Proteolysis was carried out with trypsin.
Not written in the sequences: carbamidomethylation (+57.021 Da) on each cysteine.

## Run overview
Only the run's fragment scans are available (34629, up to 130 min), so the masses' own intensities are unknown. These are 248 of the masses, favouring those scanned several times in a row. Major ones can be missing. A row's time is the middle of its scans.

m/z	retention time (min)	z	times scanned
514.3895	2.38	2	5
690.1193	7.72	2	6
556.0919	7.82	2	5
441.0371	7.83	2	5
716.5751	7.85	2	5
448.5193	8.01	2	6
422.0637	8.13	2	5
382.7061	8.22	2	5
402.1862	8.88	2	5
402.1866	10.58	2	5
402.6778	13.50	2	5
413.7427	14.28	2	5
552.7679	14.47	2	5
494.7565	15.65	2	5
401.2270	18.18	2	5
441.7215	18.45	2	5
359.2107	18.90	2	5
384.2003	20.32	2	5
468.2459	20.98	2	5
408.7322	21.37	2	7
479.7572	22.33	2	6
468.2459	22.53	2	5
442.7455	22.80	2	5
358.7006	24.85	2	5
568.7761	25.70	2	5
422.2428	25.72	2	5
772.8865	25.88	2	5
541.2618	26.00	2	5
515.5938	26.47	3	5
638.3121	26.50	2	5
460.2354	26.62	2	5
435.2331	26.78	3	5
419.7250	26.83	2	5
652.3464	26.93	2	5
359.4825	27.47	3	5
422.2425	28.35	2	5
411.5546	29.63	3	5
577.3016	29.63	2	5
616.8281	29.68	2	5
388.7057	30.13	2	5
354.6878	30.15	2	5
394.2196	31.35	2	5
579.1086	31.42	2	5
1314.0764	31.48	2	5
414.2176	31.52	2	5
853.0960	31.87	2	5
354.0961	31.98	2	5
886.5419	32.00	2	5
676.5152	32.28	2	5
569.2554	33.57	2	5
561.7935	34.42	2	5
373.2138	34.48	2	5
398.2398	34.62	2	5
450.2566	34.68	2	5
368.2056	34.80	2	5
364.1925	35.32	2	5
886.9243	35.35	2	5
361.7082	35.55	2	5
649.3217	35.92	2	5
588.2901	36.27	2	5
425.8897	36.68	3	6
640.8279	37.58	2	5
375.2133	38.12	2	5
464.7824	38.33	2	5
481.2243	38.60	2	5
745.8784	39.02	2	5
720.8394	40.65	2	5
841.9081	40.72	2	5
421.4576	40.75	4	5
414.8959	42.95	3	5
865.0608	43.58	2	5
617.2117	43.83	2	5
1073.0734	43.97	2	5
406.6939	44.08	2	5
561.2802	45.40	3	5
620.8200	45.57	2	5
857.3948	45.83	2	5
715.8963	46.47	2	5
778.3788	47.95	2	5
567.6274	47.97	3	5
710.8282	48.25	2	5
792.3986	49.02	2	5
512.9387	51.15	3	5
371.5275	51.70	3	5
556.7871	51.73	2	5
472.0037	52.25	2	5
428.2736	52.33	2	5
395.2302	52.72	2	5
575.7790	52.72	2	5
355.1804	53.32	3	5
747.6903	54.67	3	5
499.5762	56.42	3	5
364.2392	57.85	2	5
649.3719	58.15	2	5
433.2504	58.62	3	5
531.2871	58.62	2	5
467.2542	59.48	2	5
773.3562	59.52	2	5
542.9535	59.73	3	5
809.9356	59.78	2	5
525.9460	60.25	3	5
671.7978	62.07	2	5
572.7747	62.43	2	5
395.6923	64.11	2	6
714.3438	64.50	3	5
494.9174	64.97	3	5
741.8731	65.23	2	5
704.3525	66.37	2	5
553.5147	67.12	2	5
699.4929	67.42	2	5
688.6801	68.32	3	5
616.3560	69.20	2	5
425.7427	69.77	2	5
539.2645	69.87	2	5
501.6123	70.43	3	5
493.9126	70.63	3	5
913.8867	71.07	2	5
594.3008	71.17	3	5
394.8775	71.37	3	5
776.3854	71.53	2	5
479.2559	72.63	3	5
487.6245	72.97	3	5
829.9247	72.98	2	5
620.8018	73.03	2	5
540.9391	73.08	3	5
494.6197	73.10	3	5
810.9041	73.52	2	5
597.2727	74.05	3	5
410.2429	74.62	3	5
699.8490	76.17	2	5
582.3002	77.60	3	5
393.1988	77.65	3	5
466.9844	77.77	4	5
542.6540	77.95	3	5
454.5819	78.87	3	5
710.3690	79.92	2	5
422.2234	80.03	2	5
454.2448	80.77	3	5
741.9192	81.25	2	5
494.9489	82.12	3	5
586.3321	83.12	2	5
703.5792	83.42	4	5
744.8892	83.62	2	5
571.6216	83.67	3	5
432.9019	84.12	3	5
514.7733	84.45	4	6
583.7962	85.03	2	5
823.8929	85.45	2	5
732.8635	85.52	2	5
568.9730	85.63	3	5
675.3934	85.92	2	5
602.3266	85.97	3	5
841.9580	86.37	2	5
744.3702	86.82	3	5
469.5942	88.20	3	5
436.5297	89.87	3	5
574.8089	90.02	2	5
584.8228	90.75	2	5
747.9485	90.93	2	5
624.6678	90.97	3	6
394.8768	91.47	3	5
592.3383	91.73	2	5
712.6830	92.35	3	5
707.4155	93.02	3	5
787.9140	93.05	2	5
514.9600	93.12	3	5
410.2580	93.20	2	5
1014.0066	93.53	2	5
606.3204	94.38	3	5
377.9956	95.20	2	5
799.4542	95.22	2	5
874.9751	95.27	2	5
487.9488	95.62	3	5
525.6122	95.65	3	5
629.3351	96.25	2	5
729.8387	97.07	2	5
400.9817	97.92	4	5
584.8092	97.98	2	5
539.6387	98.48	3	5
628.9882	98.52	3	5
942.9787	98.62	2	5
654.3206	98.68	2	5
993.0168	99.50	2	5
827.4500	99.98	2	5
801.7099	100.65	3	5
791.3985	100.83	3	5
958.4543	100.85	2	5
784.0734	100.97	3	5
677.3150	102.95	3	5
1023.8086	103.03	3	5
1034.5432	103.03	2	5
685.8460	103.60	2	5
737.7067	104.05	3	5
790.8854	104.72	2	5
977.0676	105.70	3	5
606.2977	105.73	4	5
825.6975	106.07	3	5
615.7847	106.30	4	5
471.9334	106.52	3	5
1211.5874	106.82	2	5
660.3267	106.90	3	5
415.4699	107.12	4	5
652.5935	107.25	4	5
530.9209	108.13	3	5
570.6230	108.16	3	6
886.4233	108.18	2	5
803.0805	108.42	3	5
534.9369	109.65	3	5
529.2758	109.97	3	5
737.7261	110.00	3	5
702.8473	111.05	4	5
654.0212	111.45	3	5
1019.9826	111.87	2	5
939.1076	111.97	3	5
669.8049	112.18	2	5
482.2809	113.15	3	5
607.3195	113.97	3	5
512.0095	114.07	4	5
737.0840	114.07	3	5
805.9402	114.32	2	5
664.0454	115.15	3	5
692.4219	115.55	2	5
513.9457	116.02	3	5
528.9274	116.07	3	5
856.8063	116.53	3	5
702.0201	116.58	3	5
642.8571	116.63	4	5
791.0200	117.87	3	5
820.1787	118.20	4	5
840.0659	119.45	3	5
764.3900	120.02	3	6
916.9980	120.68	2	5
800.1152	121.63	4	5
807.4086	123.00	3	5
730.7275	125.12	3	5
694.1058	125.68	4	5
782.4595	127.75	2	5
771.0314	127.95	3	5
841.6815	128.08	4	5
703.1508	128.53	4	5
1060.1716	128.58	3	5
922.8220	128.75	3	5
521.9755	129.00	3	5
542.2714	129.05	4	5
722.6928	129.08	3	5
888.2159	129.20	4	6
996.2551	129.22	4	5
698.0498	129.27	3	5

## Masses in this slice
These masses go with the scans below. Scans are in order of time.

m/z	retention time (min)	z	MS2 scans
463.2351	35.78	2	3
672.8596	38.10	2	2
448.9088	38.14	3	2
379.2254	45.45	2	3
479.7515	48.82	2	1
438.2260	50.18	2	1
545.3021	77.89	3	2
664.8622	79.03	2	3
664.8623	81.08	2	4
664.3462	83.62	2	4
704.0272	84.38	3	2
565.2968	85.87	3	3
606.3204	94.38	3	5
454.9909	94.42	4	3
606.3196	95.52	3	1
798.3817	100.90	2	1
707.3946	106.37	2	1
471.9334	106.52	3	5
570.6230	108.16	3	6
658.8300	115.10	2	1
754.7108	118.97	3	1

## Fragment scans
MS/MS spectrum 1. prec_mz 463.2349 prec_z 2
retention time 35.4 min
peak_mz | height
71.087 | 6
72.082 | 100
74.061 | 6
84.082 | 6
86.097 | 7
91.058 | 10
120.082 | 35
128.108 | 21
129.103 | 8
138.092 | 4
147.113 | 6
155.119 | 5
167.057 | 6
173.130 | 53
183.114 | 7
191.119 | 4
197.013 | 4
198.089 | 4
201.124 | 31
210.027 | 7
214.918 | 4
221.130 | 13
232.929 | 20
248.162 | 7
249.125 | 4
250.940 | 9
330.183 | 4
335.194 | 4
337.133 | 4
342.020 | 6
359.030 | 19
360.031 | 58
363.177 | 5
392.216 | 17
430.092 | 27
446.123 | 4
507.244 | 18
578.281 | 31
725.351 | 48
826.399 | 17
Assignments:
y1	147.113
y2	248.162
y3	335.194
y4	392.216
y5	507.244
y6	578.281
y7	725.351
y7^2	363.177
y8	826.399
b2	201.124
y1-H2O	129.103
b2-H2O	183.114
b3-H2O	330.183
a2	173.130
internal TF-CO	221.130
internal TF	249.125
immonium V	72.082
immonium T	74.061
immonium K-NH3	84.082
immonium F	120.082
Assignment: VTFADGSTK
Reliability: 99%
Alternatives: none found

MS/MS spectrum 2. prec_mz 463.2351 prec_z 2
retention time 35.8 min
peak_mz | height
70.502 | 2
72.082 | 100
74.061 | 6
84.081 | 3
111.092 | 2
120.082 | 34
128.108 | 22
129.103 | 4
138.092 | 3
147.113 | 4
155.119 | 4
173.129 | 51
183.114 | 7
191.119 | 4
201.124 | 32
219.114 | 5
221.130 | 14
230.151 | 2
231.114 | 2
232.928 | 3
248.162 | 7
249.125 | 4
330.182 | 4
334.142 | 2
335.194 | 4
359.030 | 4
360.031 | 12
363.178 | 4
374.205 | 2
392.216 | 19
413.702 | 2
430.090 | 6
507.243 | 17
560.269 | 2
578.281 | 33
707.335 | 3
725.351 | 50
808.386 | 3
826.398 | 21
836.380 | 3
Same precursor as scan 1 and at about the same time. Recurring here: that scan's y2, y3, y4, y5, y6, y7, y7^2 and y8.
Assignments:
y1	147.113
y2	248.162
y3	335.194
y4	392.216
y5	507.243
y6	578.281
y7	725.351
y7^2	363.178
y8	826.398
y8^2	413.702
b2	201.124
y1-H2O	129.103
y2-H2O	230.151
y4-H2O	374.205
y6-H2O	560.269
y7-H2O	707.335
y8-H2O	808.386
b2-H2O	183.114
b3-H2O	330.182
a2	173.129
internal FA-CO	191.119
internal FA	219.114
internal TF-CO	221.130
internal TF-H2O	231.114
internal TF	249.125
internal FAD	334.142
immonium V	72.082
immonium T	74.061
immonium K-NH3	84.081
immonium F	120.082
Assignment: VTFADGSTK
Reliability: 99%
Alternatives: none found

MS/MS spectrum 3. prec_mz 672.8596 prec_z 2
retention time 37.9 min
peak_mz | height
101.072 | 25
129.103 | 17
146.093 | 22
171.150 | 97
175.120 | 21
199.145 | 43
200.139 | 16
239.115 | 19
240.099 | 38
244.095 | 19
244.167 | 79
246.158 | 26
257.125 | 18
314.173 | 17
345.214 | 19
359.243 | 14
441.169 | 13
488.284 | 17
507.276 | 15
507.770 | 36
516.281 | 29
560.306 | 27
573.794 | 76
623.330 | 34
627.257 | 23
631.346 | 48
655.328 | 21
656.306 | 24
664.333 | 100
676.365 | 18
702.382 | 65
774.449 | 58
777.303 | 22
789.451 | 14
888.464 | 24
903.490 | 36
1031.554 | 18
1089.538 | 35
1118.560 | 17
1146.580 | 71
Assignments:
y1	175.120
y2	246.158
y3	359.243
y4	488.284
y7	774.449
y8	903.490
y9	1031.554
y9^2	516.281
y10	1146.580
y10^2	573.794
y11^2	623.330
b2	199.145
b3	314.173
y9-H2O^2	507.276
y9-NH3^2	507.770
a2	171.150
internal DQ	244.095
immonium Q	101.072
Assignment: VVDQETGKEIAR
Reliability: 99%
Alternatives: none found

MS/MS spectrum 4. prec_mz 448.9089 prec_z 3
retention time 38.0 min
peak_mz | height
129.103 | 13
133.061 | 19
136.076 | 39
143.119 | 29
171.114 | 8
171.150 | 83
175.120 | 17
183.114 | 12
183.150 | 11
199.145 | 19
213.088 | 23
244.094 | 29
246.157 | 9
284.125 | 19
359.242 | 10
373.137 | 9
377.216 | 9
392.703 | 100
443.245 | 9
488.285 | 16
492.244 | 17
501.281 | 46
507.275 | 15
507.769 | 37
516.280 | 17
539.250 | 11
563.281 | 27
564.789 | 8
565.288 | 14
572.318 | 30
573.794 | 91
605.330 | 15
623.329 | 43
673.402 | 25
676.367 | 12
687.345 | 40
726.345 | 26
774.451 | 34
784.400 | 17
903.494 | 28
The same neutral mass as scan 3, in a different charge state and at about the same time. Shared peaks include scan 3's y2, y3, y4, y7, y8, y9^2, y10^2 and y11^2.
Assignments:
y1	175.120
y2	246.157
y3	359.242
y4	488.285
y6	673.402
y7	774.451
y8	903.494
y9^2	516.280
y10^2	573.794
y11^2	623.329
b2	199.145
y8-H2O^2	443.245
y9-H2O^2	507.275
y9-NH3^2	507.769
y10-H2O^2	564.789
a2	171.150
internal DQ	244.094
internal DQE	373.137
Assignment: VVDQETGKEIAR
Reliability: 99%
Alternatives: none found
Probably mixed in: GLYADTTR (2+, m/z 448.73): b2 171.114, y3 377.216, y4 492.244, y5 563.281, y6 726.345

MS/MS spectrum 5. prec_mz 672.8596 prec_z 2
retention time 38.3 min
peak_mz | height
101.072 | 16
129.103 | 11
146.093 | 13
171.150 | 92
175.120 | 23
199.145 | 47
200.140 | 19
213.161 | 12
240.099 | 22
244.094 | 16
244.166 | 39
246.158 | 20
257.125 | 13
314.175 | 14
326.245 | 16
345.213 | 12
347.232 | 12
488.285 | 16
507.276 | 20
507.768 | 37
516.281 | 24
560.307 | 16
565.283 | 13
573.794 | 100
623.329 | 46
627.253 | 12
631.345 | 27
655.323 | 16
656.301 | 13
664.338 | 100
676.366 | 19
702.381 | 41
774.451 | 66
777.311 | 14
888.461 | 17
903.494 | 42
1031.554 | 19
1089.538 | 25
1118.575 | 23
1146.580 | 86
The same precursor as scan 3 and at about the same time. The peaks in common include scan 3's y4, y7, y8, y9, y9^2, y10, y10^2 and y11^2.
Assignments:
y1	175.120
y2	246.158
y4	488.285
y7	774.451
y8	903.494
y9	1031.554
y9^2	516.281
y10	1146.580
y10^2	573.794
y11^2	623.329
b2	199.145
b3	314.175
y9-H2O^2	507.276
y9-NH3^2	507.768
y10-NH3^2	565.283
a2	171.150
internal DQ	244.094
immonium Q	101.072
Assignment: VVDQETGKEIAR
Reliability: 99%
Alternatives: none found

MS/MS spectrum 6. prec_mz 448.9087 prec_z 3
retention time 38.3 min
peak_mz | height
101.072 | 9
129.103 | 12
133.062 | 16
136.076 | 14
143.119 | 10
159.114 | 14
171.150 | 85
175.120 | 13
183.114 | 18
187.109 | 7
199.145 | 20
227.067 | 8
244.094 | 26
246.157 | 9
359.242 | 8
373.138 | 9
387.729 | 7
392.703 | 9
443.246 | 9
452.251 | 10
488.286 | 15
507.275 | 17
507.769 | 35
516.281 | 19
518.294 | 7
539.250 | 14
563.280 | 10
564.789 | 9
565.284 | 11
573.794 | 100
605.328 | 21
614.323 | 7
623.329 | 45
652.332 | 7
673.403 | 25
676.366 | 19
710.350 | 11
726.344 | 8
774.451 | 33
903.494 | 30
The same neutral mass as scan 3, at another charge and at about the same time. Shared peaks include scan 3's y2, y3, y4, y7, y8, y9^2, y10^2 and y11^2.
Assignments:
y1	175.120
y2	246.157
y3	359.242
y4	488.286
y6	673.403
y7	774.451
y7^2	387.729
y8	903.494
y8^2	452.251
y9^2	516.281
y10^2	573.794
y11^2	623.329
b2	199.145
y8-H2O^2	443.246
y9-H2O^2	507.275
y9-NH3^2	507.769
y10-H2O^2	564.789
y10-NH3^2	565.284
y11-H2O^2	614.323
a2	171.150
internal DQ	244.094
internal DQE	373.138
immonium Q	101.072
Assignment: VVDQETGKEIAR
Reliability: 99%
Alternatives: none found

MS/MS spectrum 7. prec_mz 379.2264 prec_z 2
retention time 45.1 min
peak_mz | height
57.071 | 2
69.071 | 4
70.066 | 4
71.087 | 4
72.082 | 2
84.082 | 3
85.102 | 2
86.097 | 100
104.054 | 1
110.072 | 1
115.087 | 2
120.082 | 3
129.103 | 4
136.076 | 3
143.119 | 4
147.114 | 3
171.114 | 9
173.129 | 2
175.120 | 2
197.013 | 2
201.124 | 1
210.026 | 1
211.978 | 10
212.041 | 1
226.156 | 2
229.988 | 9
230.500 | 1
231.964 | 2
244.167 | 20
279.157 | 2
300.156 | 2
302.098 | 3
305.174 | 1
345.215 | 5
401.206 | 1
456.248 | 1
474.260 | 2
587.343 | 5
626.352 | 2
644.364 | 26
Assignments:
y1	147.114
y2	244.167
y3	345.215
y4	474.260
y5	587.343
y6	644.364
b2	171.114
y1-H2O	129.103
y2-H2O	226.156
y4-H2O	456.248
y6-H2O	626.352
a2	143.119
internal GLE	300.156
internal GLET	401.206
immonium P	70.066
immonium K-NH3	84.082
immonium L/I	86.097
Assignment: IGLETPK
Reliability: 99%
Alternatives: none found

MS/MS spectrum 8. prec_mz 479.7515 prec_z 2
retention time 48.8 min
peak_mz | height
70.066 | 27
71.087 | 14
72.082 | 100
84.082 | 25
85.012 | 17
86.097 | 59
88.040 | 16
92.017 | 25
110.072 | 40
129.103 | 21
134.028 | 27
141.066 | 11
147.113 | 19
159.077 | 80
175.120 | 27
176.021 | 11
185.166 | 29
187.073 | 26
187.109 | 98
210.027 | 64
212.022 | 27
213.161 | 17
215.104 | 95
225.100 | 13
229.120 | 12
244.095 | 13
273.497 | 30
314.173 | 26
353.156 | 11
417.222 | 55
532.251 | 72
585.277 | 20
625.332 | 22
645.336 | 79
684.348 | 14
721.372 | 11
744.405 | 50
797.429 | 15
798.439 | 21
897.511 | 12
Assignments:
y1	175.120
y4	417.222
y5	532.251
y6	645.336
y7	744.405
b2	215.104
b3	314.173
a1	88.040
a2	187.109
internal VL-CO	185.166
internal VL	213.161
internal LD	229.120
immonium V	72.082
immonium L/I	86.097
Assignment: DVVLDGQGR
Reliability: 90%
Alternatives: none found
Probably mixed in: DAGASHVIVGHSER (3+, m/z 478.91): b2 187.073, b3 244.095, y5 585.277, y6 684.348, y7 797.429

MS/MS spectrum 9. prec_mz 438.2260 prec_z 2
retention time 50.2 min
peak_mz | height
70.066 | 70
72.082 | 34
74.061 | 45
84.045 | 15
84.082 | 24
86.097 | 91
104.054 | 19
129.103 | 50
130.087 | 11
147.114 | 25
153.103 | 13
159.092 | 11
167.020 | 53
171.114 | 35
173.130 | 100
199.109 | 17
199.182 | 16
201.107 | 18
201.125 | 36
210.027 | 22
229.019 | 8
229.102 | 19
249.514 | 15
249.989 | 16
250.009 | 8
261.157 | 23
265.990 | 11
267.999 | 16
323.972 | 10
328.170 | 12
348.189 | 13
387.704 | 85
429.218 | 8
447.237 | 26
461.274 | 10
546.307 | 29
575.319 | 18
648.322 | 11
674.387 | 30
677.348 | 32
Assignments:
y1	147.114
y2	261.157
y3	447.237
y4	546.307
y5	677.348
y6^2	387.704
b2	199.109
b4	429.218
y1-H2O	129.103
y1-NH3	130.087
a1	74.061
a2	171.114
internal PM-CO	201.107
internal PM	229.102
internal PMV	328.170
immonium P	70.066
immonium V	72.082
immonium K-NH3	84.082
immonium M	104.054
immonium W	159.092
Assignment: TPMVWNK
Reliability: 99%
Alternatives: none found

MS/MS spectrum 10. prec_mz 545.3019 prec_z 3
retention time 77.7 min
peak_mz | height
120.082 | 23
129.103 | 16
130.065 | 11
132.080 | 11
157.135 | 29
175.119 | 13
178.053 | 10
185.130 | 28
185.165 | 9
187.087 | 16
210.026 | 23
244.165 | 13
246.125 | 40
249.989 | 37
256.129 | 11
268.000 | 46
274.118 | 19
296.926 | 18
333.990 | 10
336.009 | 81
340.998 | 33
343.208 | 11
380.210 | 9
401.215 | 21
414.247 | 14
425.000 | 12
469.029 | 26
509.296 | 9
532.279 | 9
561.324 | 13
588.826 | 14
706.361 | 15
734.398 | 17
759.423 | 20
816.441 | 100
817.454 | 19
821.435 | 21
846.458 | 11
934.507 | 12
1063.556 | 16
Assignments:
y2	244.165
y10	1063.556
y10^2	532.279
y11^2	588.826
y1-H2O	129.103
precursor^2	817.454
Assignment: VASSLLGHELTANPPK
Reliability: 60%
Alternatives: none found

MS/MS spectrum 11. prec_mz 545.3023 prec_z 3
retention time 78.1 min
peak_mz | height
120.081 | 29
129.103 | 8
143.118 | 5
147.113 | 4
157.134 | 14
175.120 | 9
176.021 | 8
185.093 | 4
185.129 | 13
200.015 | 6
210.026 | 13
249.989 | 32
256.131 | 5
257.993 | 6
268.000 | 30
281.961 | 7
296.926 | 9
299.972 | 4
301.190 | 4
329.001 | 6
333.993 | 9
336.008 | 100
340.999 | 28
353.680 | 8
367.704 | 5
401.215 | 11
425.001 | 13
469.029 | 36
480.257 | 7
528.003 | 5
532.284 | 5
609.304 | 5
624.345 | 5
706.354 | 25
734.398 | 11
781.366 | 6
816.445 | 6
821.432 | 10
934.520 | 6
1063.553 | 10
Assignments:
y1	147.113
y10	1063.553
y10^2	532.284
y1-H2O	129.103
a2	143.118
Assignment: VASSLLGHELTANPPK
Reliability: 60%
Alternatives: none found

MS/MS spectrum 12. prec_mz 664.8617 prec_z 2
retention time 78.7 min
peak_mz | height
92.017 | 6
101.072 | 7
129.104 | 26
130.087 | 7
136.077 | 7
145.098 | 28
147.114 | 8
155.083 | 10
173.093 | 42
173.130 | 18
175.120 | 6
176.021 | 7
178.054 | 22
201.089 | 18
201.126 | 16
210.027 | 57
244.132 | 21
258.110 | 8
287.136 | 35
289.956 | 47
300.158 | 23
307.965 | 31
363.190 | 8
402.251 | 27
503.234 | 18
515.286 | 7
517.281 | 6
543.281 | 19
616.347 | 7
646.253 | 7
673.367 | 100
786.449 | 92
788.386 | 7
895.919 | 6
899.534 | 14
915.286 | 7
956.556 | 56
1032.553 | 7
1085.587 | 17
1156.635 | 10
Assignments:
y1	175.120
y4	402.251
y5	517.281
y6	616.347
y7	673.367
y8	786.449
y9	899.534
y10	956.556
y11	1085.587
y12	1156.635
b2	173.093
b3	244.132
b6	543.281
b2-H2O	155.083
a2	145.098
a6	515.286
internal AE	201.089
internal AEG	258.110
internal EGL	300.158
Assignment: TAAEGLIGVDAGVR
Reliability: 99%
Alternatives: none found

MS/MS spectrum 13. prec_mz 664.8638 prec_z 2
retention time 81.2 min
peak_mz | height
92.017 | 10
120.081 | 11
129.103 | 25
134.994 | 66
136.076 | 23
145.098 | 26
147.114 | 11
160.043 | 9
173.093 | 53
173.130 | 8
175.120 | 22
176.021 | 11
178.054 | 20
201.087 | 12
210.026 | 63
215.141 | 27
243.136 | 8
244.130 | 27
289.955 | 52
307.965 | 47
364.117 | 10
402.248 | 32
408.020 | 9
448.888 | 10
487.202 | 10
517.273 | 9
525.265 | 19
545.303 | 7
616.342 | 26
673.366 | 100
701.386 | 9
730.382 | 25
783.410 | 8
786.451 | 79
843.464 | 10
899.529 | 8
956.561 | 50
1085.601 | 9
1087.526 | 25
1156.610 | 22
Same precursor as scan 12, but 3 min later. Recurring here: that scan's y4, y5, y6, y7, y8, y9, y10 and y11.
Assignments:
y1	175.120
y4	402.248
y5	517.273
y6	616.342
y7	673.366
y8	786.451
y9	899.529
y10	956.561
y11	1085.601
b2	173.093
b3	244.130
b6-H2O	525.265
a2	145.098
internal AE	201.087
Assignment: TAAEGLIGVDAGVR
Reliability: 99%
Alternatives: none found

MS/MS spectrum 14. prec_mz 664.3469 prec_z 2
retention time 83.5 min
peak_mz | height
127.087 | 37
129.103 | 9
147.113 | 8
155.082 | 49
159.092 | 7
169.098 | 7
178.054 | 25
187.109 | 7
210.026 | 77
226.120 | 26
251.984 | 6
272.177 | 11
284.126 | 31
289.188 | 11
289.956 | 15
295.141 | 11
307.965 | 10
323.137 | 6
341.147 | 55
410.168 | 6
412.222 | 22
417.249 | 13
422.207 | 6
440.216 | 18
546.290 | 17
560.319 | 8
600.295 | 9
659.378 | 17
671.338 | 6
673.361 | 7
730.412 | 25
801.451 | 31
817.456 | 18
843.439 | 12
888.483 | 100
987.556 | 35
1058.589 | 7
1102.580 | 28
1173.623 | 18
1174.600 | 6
Assignments:
y1	147.113
y3	289.188
y4	417.249
y5	546.290
y6	659.378
y7	730.412
y8	801.451
y9	888.483
y10	987.556
y11	1102.580
y12	1173.623
b2	155.082
b3	226.120
b4	341.147
b5	440.216
y1-H2O	129.103
b4-H2O	323.137
b5-H2O	422.207
a2	127.087
a5	412.222
internal PA	169.098
internal VS	187.109
internal PAD	284.126
Assignment: GPADVSAAIEQAAK
Reliability: 99%
Alternatives: none found

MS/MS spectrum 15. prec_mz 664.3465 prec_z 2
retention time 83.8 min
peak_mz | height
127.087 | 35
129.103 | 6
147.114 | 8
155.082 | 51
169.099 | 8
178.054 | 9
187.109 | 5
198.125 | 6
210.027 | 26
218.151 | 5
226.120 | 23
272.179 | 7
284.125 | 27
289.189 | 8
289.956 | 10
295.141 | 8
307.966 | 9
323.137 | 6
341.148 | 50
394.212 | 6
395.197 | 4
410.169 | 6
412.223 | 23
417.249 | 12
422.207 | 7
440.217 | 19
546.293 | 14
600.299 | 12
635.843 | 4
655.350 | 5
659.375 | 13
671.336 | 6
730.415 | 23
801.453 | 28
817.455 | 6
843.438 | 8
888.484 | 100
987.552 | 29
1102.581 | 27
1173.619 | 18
Same precursor as scan 14 and at about the same time. Shared peaks include scan 14's y5, y6, y7, y8, y9, y10, y11 and y12.
Assignments:
y1	147.114
y2	218.151
y3	289.189
y4	417.249
y5	546.293
y6	659.375
y7	730.415
y8	801.453
y9	888.484
y10	987.552
y11	1102.581
y12	1173.619
y13^2	635.843
b2	155.082
b3	226.120
b4	341.148
b5	440.217
y1-H2O	129.103
b4-H2O	323.137
b5-H2O	422.207
a2	127.087
a3	198.125
a5	412.223
precursor-H2O^2	655.350
internal PA	169.099
internal VS	187.109
internal PAD	284.125
Assignment: GPADVSAAIEQAAK
Reliability: 99%
Alternatives: none found

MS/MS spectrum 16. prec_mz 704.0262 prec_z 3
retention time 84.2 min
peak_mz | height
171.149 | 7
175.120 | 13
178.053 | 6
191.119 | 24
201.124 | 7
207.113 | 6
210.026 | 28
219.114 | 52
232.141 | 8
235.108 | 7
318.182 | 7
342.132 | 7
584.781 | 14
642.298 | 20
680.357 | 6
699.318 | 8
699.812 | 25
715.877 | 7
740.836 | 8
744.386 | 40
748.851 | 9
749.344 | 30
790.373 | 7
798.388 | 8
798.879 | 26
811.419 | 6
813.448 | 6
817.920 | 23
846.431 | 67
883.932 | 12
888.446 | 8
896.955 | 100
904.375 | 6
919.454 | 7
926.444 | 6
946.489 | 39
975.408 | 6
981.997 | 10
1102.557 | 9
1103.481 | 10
Assignments:
y1	175.120
y2	232.141
y11	1102.557
y13^2	680.357
y14^2	715.877
y15^2	744.386
y16^2	817.920
y17^2	846.431
y18^2	896.955
y19^2	946.489
b2	219.114
b3	318.182
y18-NH3^2	888.446
a2	191.119
internal VT	201.124
Assignment: FAVTGFGATRPIASNATSEGR
Reliability: 99%
Alternatives: none found
Probably mixed in: YAVDNPDEAAGIVVDNGGQDENHQKR (4+, m/z 703.58): b2 235.108, y6 811.419, b8 904.375, y7 926.444, b9 975.408

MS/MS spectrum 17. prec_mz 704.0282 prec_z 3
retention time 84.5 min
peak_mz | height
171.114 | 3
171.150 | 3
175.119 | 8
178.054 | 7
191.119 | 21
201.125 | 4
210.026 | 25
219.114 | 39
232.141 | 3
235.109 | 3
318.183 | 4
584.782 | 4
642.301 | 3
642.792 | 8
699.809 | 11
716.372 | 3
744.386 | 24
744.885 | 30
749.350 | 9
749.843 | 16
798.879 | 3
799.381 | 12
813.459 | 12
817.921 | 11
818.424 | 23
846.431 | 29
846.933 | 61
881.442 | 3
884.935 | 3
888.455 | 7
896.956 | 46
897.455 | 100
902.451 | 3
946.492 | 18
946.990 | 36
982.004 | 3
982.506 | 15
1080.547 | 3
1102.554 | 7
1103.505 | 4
The same precursor as scan 16 and at about the same time. Shared peaks include that scan's y1, y2, y11, y15^2, y16^2, y17^2, y18^2 and y19^2.
Assignments:
y1	175.119
y2	232.141
y11	1102.554
y15^2	744.386
y16^2	817.921
y17^2	846.431
y18^2	896.956
y19^2	946.492
y20^2	982.004
b2	219.114
b3	318.183
a2	191.119
y15^2 isotope	744.885
y19^2 isotope	946.990
Assignment: FAVTGFGATRPIASNATSEGR
Reliability: 90%
Alternatives: none found

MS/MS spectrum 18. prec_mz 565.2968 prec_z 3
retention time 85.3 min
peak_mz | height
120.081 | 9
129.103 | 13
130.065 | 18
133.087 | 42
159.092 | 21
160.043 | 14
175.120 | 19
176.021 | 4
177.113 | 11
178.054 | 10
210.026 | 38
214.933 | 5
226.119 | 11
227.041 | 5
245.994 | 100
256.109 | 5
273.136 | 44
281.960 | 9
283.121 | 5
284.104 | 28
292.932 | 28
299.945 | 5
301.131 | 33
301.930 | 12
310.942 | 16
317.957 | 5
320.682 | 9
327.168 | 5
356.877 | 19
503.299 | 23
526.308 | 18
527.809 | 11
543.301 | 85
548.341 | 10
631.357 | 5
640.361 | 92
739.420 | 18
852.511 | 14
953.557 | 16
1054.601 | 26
Assignments:
y1	175.120
y5	503.299
y6	640.361
y6^2	320.682
y7	739.420
y8	852.511
y9	953.557
y10	1054.601
y10^2	527.809
b2	301.131
y12-H2O^2	631.357
b2-H2O	283.121
b2-NH3	284.104
a2	273.136
internal PQ	226.119
internal PQT	327.168
immonium W	159.092
Assignment: NWNPQTTLVHGGTLR
Reliability: 99%
Alternatives: none found

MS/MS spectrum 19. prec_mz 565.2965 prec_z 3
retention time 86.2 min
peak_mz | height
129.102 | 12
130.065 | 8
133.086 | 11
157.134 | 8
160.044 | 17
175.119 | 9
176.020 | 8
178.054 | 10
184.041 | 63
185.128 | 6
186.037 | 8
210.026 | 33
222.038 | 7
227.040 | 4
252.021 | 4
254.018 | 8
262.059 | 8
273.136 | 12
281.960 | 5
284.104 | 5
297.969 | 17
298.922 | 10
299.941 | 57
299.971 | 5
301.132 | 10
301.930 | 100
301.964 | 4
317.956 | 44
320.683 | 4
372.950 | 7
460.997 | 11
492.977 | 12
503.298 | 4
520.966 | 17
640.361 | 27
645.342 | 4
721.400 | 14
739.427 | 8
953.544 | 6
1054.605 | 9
The same precursor as scan 18. Recurring here: scan 18's b2, y1, y5, y6, y6^2, y7 and y10.
Assignments:
y1	175.119
y5	503.298
y6	640.361
y6^2	320.683
y7	739.427
y10	1054.605
b2	301.132
b2-NH3	284.104
a2	273.136
Assignment: NWNPQTTLVHGGTLR
Reliability: 99%
Alternatives: none found

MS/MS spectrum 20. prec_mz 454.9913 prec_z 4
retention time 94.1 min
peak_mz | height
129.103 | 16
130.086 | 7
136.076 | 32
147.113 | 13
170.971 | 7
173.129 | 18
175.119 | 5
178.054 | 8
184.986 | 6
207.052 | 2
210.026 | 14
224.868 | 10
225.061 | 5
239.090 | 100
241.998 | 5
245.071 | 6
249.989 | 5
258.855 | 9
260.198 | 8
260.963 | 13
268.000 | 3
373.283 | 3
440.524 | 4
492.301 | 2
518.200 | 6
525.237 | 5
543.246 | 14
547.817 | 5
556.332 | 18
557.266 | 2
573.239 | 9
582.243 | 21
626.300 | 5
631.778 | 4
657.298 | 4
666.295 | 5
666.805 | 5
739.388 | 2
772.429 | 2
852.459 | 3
Assignments:
y1	147.113
y2	260.198
y3	373.283
y8^2	492.301
y9^2	556.332
b5	543.246
b11^2	666.295
y1-H2O	129.103
y1-NH3	130.086
y9-NH3^2	547.817
b5-H2O	525.237
b11-H2O^2	657.298
immonium Y	136.076
Assignment: KPDDSYQRPEDLLLK
Reliability: 99%
Alternatives: none found

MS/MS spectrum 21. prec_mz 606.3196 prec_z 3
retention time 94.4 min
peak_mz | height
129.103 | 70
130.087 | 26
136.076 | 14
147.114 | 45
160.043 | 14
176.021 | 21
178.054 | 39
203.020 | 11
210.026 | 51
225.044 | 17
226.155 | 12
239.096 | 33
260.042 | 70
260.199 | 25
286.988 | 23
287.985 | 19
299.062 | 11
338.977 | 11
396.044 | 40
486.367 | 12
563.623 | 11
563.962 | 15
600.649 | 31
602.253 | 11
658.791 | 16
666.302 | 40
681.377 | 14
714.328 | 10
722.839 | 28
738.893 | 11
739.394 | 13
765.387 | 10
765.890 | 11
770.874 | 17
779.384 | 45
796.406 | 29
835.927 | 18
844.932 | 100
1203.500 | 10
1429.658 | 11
Same neutral mass as scan 20, in a different charge state and at about the same time. Shared peaks include scan 20's b11^2, y1 and y2.
Assignments:
y1	147.114
y2	260.199
y4	486.367
y11^2	681.377
y12^2	738.893
y13^2	796.406
y14^2	844.932
y14^3	563.623
b2	226.155
b11^2	666.302
b12^2	722.839
b13^2	779.384
b14^2	835.927
y1-H2O	129.103
y1-NH3	130.087
b12-NH3^2	714.328
b13-NH3^2	770.874
precursor-NH3^3	600.649
immonium Y	136.076
y14^3 isotope	563.962
y12^2 isotope	739.394
Assignment: KPDDSYQRPEDLLLK
Reliability: 99%
Alternatives: none found

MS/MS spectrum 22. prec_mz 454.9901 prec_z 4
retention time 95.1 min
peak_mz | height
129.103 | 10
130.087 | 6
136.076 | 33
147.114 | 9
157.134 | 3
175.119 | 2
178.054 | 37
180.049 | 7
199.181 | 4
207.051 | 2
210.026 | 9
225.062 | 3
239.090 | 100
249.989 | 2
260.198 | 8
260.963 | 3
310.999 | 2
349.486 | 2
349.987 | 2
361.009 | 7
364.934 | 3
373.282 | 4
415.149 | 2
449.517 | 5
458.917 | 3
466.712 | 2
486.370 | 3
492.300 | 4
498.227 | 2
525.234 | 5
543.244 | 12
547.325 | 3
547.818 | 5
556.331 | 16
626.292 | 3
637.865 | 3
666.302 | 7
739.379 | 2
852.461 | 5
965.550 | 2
The same precursor as scan 20. The peaks in common include that scan's b5, b11^2, y1, y2, y3, y8^2 and y9^2.
Assignments:
y1	147.114
y2	260.198
y3	373.282
y4	486.370
y8^2	492.300
y9^2	556.331
y10^2	637.865
b5	543.244
b11^2	666.302
y1-H2O	129.103
y1-NH3	130.087
y9-H2O^2	547.325
y9-NH3^2	547.818
b5-H2O	525.234
internal PDDS	415.149
immonium Y	136.076
Assignment: KPDDSYQRPEDLLLK
Reliability: 99%
Alternatives: none found

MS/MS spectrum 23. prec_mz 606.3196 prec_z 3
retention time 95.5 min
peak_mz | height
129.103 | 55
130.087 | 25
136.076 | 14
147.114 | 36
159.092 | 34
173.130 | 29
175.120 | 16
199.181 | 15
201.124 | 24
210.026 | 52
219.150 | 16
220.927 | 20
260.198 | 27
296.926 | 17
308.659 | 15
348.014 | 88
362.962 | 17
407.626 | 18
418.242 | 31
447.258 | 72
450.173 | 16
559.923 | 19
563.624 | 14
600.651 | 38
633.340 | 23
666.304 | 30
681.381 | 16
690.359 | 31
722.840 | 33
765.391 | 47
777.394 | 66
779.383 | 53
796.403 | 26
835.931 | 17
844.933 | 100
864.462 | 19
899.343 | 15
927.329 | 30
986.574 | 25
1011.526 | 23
The same precursor as scan 21. The peaks in common include that scan's b13^2, b14^2, y1, y2, y11^2, y13^2, y14^2 and y14^3.
Assignments:
y1	147.114
y2	260.198
y11^2	681.381
y13^2	796.403
y14^2	844.933
y14^3	563.624
b11^2	666.304
b12^2	722.840
b13^2	779.383
b14^2	835.931
y1-H2O	129.103
y1-NH3	130.087
precursor-NH3^3	600.651
immonium Y	136.076
Assignment: KPDDSYQRPEDLLLK
Reliability: 99%
Alternatives: none found

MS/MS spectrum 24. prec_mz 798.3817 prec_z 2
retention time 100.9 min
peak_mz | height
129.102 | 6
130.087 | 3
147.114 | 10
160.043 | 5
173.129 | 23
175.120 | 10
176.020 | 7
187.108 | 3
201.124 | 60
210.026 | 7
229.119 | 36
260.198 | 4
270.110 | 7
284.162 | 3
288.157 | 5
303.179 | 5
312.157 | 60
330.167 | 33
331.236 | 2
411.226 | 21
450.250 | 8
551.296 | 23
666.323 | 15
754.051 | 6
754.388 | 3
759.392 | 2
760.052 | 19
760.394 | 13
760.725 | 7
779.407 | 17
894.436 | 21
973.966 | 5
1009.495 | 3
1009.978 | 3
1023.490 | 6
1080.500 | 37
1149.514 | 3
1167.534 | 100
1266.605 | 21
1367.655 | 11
Assignments:
y1	175.120
y2	303.179
y3	450.250
y4	551.296
y5	666.323
y6	779.407
y7	894.436
y9	1080.500
y10	1167.534
y11	1266.605
y12	1367.655
b2	229.119
b3	330.167
y10-H2O	1149.514
b3-H2O	312.157
b4-H2O	411.226
a2	201.124
internal VS	187.108
internal TVS	288.157
Assignment: DITVSGEDLDTFQR
Reliability: 99%
Alternatives: none found

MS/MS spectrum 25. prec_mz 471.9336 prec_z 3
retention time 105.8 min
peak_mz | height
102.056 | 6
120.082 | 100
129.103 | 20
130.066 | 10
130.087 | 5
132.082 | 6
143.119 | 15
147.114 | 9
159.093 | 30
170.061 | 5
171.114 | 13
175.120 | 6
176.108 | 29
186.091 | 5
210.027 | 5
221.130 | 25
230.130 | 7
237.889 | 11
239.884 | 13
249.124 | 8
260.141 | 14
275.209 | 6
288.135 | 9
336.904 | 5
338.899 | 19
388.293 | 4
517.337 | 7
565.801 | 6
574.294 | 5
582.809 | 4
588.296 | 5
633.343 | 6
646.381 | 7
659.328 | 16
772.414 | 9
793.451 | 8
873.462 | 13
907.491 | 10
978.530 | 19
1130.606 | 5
Assignments:
y1	175.120
y3^2	230.130
y4	588.296
y5	659.328
y6	772.414
y7	873.462
y10	1130.606
y10^2	565.801
b2	171.114
a2	143.119
immonium E	102.056
immonium F	120.082
Assignment: VALSGLTIAEHFR
Reliability: 99%
Alternatives: none found
Probably mixed in: FTWANFEELKK (3+, m/z 471.58): y1 147.114, b2 249.124, y2 275.209, y3 388.293, y4 517.337, y5 646.381, y6 793.451, y7 907.491, y8 978.530

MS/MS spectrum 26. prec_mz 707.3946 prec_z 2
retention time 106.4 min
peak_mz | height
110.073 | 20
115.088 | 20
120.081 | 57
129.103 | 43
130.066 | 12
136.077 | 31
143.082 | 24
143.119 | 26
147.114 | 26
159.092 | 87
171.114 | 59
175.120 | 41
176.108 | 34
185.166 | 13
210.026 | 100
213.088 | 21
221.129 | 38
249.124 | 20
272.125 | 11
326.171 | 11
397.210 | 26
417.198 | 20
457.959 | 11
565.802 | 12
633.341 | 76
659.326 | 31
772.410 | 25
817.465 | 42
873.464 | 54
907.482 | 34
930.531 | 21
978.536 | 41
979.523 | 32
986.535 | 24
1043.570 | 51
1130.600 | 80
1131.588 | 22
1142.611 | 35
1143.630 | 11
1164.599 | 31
Same neutral mass as scan 25, at another charge. Shared peaks include that scan's b2, y1, y5, y6, y7, y10 and y10^2.
Assignments:
y1	175.120
y5	659.326
y6	772.410
y7	873.464
y8	986.535
y9	1043.570
y10	1130.600
y10^2	565.802
b2	171.114
a2	143.119
immonium H	110.073
immonium F	120.081
Assignment: VALSGLTIAEHFR
Reliability: 99%
Alternatives: none found

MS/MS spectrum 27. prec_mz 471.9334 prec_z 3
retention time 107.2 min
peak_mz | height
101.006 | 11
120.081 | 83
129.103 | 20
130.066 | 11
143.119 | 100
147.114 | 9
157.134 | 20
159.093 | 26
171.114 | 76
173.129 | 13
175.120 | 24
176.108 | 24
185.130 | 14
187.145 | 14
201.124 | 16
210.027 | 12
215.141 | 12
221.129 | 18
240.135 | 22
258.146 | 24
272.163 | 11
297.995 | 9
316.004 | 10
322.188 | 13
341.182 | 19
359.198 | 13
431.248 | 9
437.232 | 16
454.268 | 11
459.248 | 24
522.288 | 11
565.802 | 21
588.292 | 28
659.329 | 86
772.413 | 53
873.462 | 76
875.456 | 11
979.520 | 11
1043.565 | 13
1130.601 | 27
The same precursor as scan 25. Recurring here: scan 25's b2, y1, y4, y5, y6, y7, y10 and y10^2.
Assignments:
y1	175.120
y2	322.188
y3	459.248
y4	588.292
y5	659.329
y6	772.413
y7	873.462
y7^2	437.232
y9	1043.565
y9^2	522.288
y10	1130.601
y10^2	565.802
b2	171.114
a2	143.119
internal AL-CO	157.134
internal LS-CO	173.129
internal AL	185.130
internal LT-CO	187.145
internal LS	201.124
internal LT	215.141
internal LSG-H2O	240.135
internal LSG	258.146
internal ALS	272.163
immonium F	120.081
Assignment: VALSGLTIAEHFR
Reliability: 99%
Alternatives: none found

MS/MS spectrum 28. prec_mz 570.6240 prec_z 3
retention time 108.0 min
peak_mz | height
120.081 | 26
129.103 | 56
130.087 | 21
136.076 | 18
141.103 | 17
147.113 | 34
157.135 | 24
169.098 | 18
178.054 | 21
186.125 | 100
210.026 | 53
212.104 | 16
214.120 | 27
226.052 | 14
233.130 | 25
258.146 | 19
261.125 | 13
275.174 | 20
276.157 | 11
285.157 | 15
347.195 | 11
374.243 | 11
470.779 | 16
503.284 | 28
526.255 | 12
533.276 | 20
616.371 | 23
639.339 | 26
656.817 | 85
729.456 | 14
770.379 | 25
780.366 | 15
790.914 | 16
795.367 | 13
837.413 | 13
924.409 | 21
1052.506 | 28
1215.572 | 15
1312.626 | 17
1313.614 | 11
Assignments:
y1	147.113
y2	276.157
y3	347.195
y4	533.276
y6	795.367
y7	924.409
y8	1052.506
y9	1215.572
y10	1312.626
y10^2	656.817
b2	214.120
b3	285.157
y1-H2O	129.103
y1-NH3	130.087
y2-H2O	258.146
a2	186.125
internal PY-CO	233.130
internal PY	261.125
immonium F	120.081
immonium Y	136.076
Assignment: NVALPYKEFDWAEK
Reliability: 99%
Alternatives: none found
Probably mixed in: IPEVAEMPNLIEVQK (3+, m/z 570.64): y2 275.174, y3 374.243, y4 503.284, y5 616.371, b6 639.339, y6 729.456, b7 770.379

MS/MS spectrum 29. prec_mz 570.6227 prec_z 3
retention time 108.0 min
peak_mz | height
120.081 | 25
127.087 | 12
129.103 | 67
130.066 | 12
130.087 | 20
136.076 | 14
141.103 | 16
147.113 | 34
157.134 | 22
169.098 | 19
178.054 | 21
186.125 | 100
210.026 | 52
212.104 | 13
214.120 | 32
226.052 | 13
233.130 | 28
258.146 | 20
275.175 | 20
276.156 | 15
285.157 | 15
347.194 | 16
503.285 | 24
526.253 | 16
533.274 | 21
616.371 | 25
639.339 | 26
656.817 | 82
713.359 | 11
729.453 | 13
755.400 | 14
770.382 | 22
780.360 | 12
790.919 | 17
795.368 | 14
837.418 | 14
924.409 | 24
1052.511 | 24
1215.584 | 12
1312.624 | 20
The same precursor as scan 28 and at about the same time. Recurring here: scan 28's y3, y4, y6, y7, y8, y9, y10 and y10^2.
Assignments:
y1	147.113
y2	276.156
y3	347.194
y4	533.274
y6	795.368
y7	924.409
y8	1052.511
y9	1215.584
y10	1312.624
y10^2	656.817
y11^2	713.359
b2	214.120
b3	285.157
y1-H2O	129.103
y1-NH3	130.087
y2-H2O	258.146
a2	186.125
internal PYKEFD	780.360
immonium F	120.081
immonium Y	136.076
Assignment: NVALPYKEFDWAEK
Reliability: 99%
Alternatives: none found
Probably mixed in: IPEVAEMPNLIEVQK (3+, m/z 570.64): y2 275.175, y4 503.285, y5 616.371, b6 639.339, y6 729.453, b7 770.382

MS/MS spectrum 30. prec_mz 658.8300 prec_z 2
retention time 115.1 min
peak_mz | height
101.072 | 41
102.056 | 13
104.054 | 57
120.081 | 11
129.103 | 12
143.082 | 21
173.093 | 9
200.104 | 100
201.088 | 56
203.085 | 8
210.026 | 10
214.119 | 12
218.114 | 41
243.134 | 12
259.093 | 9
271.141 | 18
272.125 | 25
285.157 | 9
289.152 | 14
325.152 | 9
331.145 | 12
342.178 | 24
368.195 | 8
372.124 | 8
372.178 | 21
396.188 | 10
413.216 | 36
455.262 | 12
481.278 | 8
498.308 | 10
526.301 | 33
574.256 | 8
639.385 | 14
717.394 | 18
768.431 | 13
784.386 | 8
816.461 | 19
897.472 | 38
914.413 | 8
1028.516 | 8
Assignments:
y2	218.114
y3	289.152
b2	143.082
b3	214.119
b4	342.178
b5	413.216
b6	526.301
b7	639.385
b8	768.431
b9	897.472
b10	1028.516
y2-H2O	200.104
y2-NH3	201.088
y3-H2O	271.141
y3-NH3	272.125
b4-NH3	325.152
b5-NH3	396.188
a6	498.308
internal MA	203.085
internal LE	243.134
internal EE	259.093
internal MAQ	331.145
internal LEE	372.178
immonium Q	101.072
immonium E	102.056
immonium M	104.054
Assignment: AAAQAILEEMAQA
Reliability: 99%
Alternatives: none found

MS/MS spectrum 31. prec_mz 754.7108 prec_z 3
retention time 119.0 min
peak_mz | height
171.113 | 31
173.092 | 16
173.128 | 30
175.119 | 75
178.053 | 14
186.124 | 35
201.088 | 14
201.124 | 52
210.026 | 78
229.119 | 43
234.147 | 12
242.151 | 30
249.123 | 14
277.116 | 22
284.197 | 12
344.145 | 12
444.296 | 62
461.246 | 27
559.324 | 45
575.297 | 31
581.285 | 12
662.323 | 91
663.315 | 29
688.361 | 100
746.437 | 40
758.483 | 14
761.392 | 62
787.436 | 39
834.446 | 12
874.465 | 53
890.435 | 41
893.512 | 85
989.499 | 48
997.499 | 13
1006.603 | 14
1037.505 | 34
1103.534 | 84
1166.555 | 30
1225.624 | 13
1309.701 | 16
Assignments:
y1	175.119
y4	444.296
y5	559.324
y6	688.361
y7	787.436
y8	874.465
y9	989.499
y10	1103.534
b2	171.113
b3	284.197
y19-H2O^2	1037.505
internal VED	344.145
Assignment: GILQGFTAEEINDSVEDGVIR
Reliability: 99%
Alternatives: none found
Probably mixed in: FKAETGISYVEFEVSNASQR (3+, m/z 754.71): y4 461.246, y6 662.323, y7 761.392, y8 890.435, b9 997.499

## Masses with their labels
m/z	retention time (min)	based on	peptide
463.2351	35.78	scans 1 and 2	VTFADGSTK
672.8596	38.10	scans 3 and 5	VVDQETGKEIAR
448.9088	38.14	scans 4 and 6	VVDQETGKEIAR
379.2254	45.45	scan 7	IGLETPK
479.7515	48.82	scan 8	DVVLDGQGR
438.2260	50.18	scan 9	TPMVWNK
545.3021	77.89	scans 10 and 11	VASSLLGHELTANPPK (uncertain)
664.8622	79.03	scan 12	TAAEGLIGVDAGVR
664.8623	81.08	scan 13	TAAEGLIGVDAGVR
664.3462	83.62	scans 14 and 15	GPADVSAAIEQAAK
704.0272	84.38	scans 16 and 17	FAVTGFGATRPIASNATSEGR
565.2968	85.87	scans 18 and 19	NWNPQTTLVHGGTLR
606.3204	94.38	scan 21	KPDDSYQRPEDLLLK
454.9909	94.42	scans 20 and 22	KPDDSYQRPEDLLLK
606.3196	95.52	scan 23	KPDDSYQRPEDLLLK
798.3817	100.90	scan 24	DITVSGEDLDTFQR
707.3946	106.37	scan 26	VALSGLTIAEHFR
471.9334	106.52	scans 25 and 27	VALSGLTIAEHFR
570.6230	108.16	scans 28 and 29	NVALPYKEFDWAEK
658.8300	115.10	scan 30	AAAQAILEEMAQA
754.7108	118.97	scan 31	GILQGFTAEEINDSVEDGVIR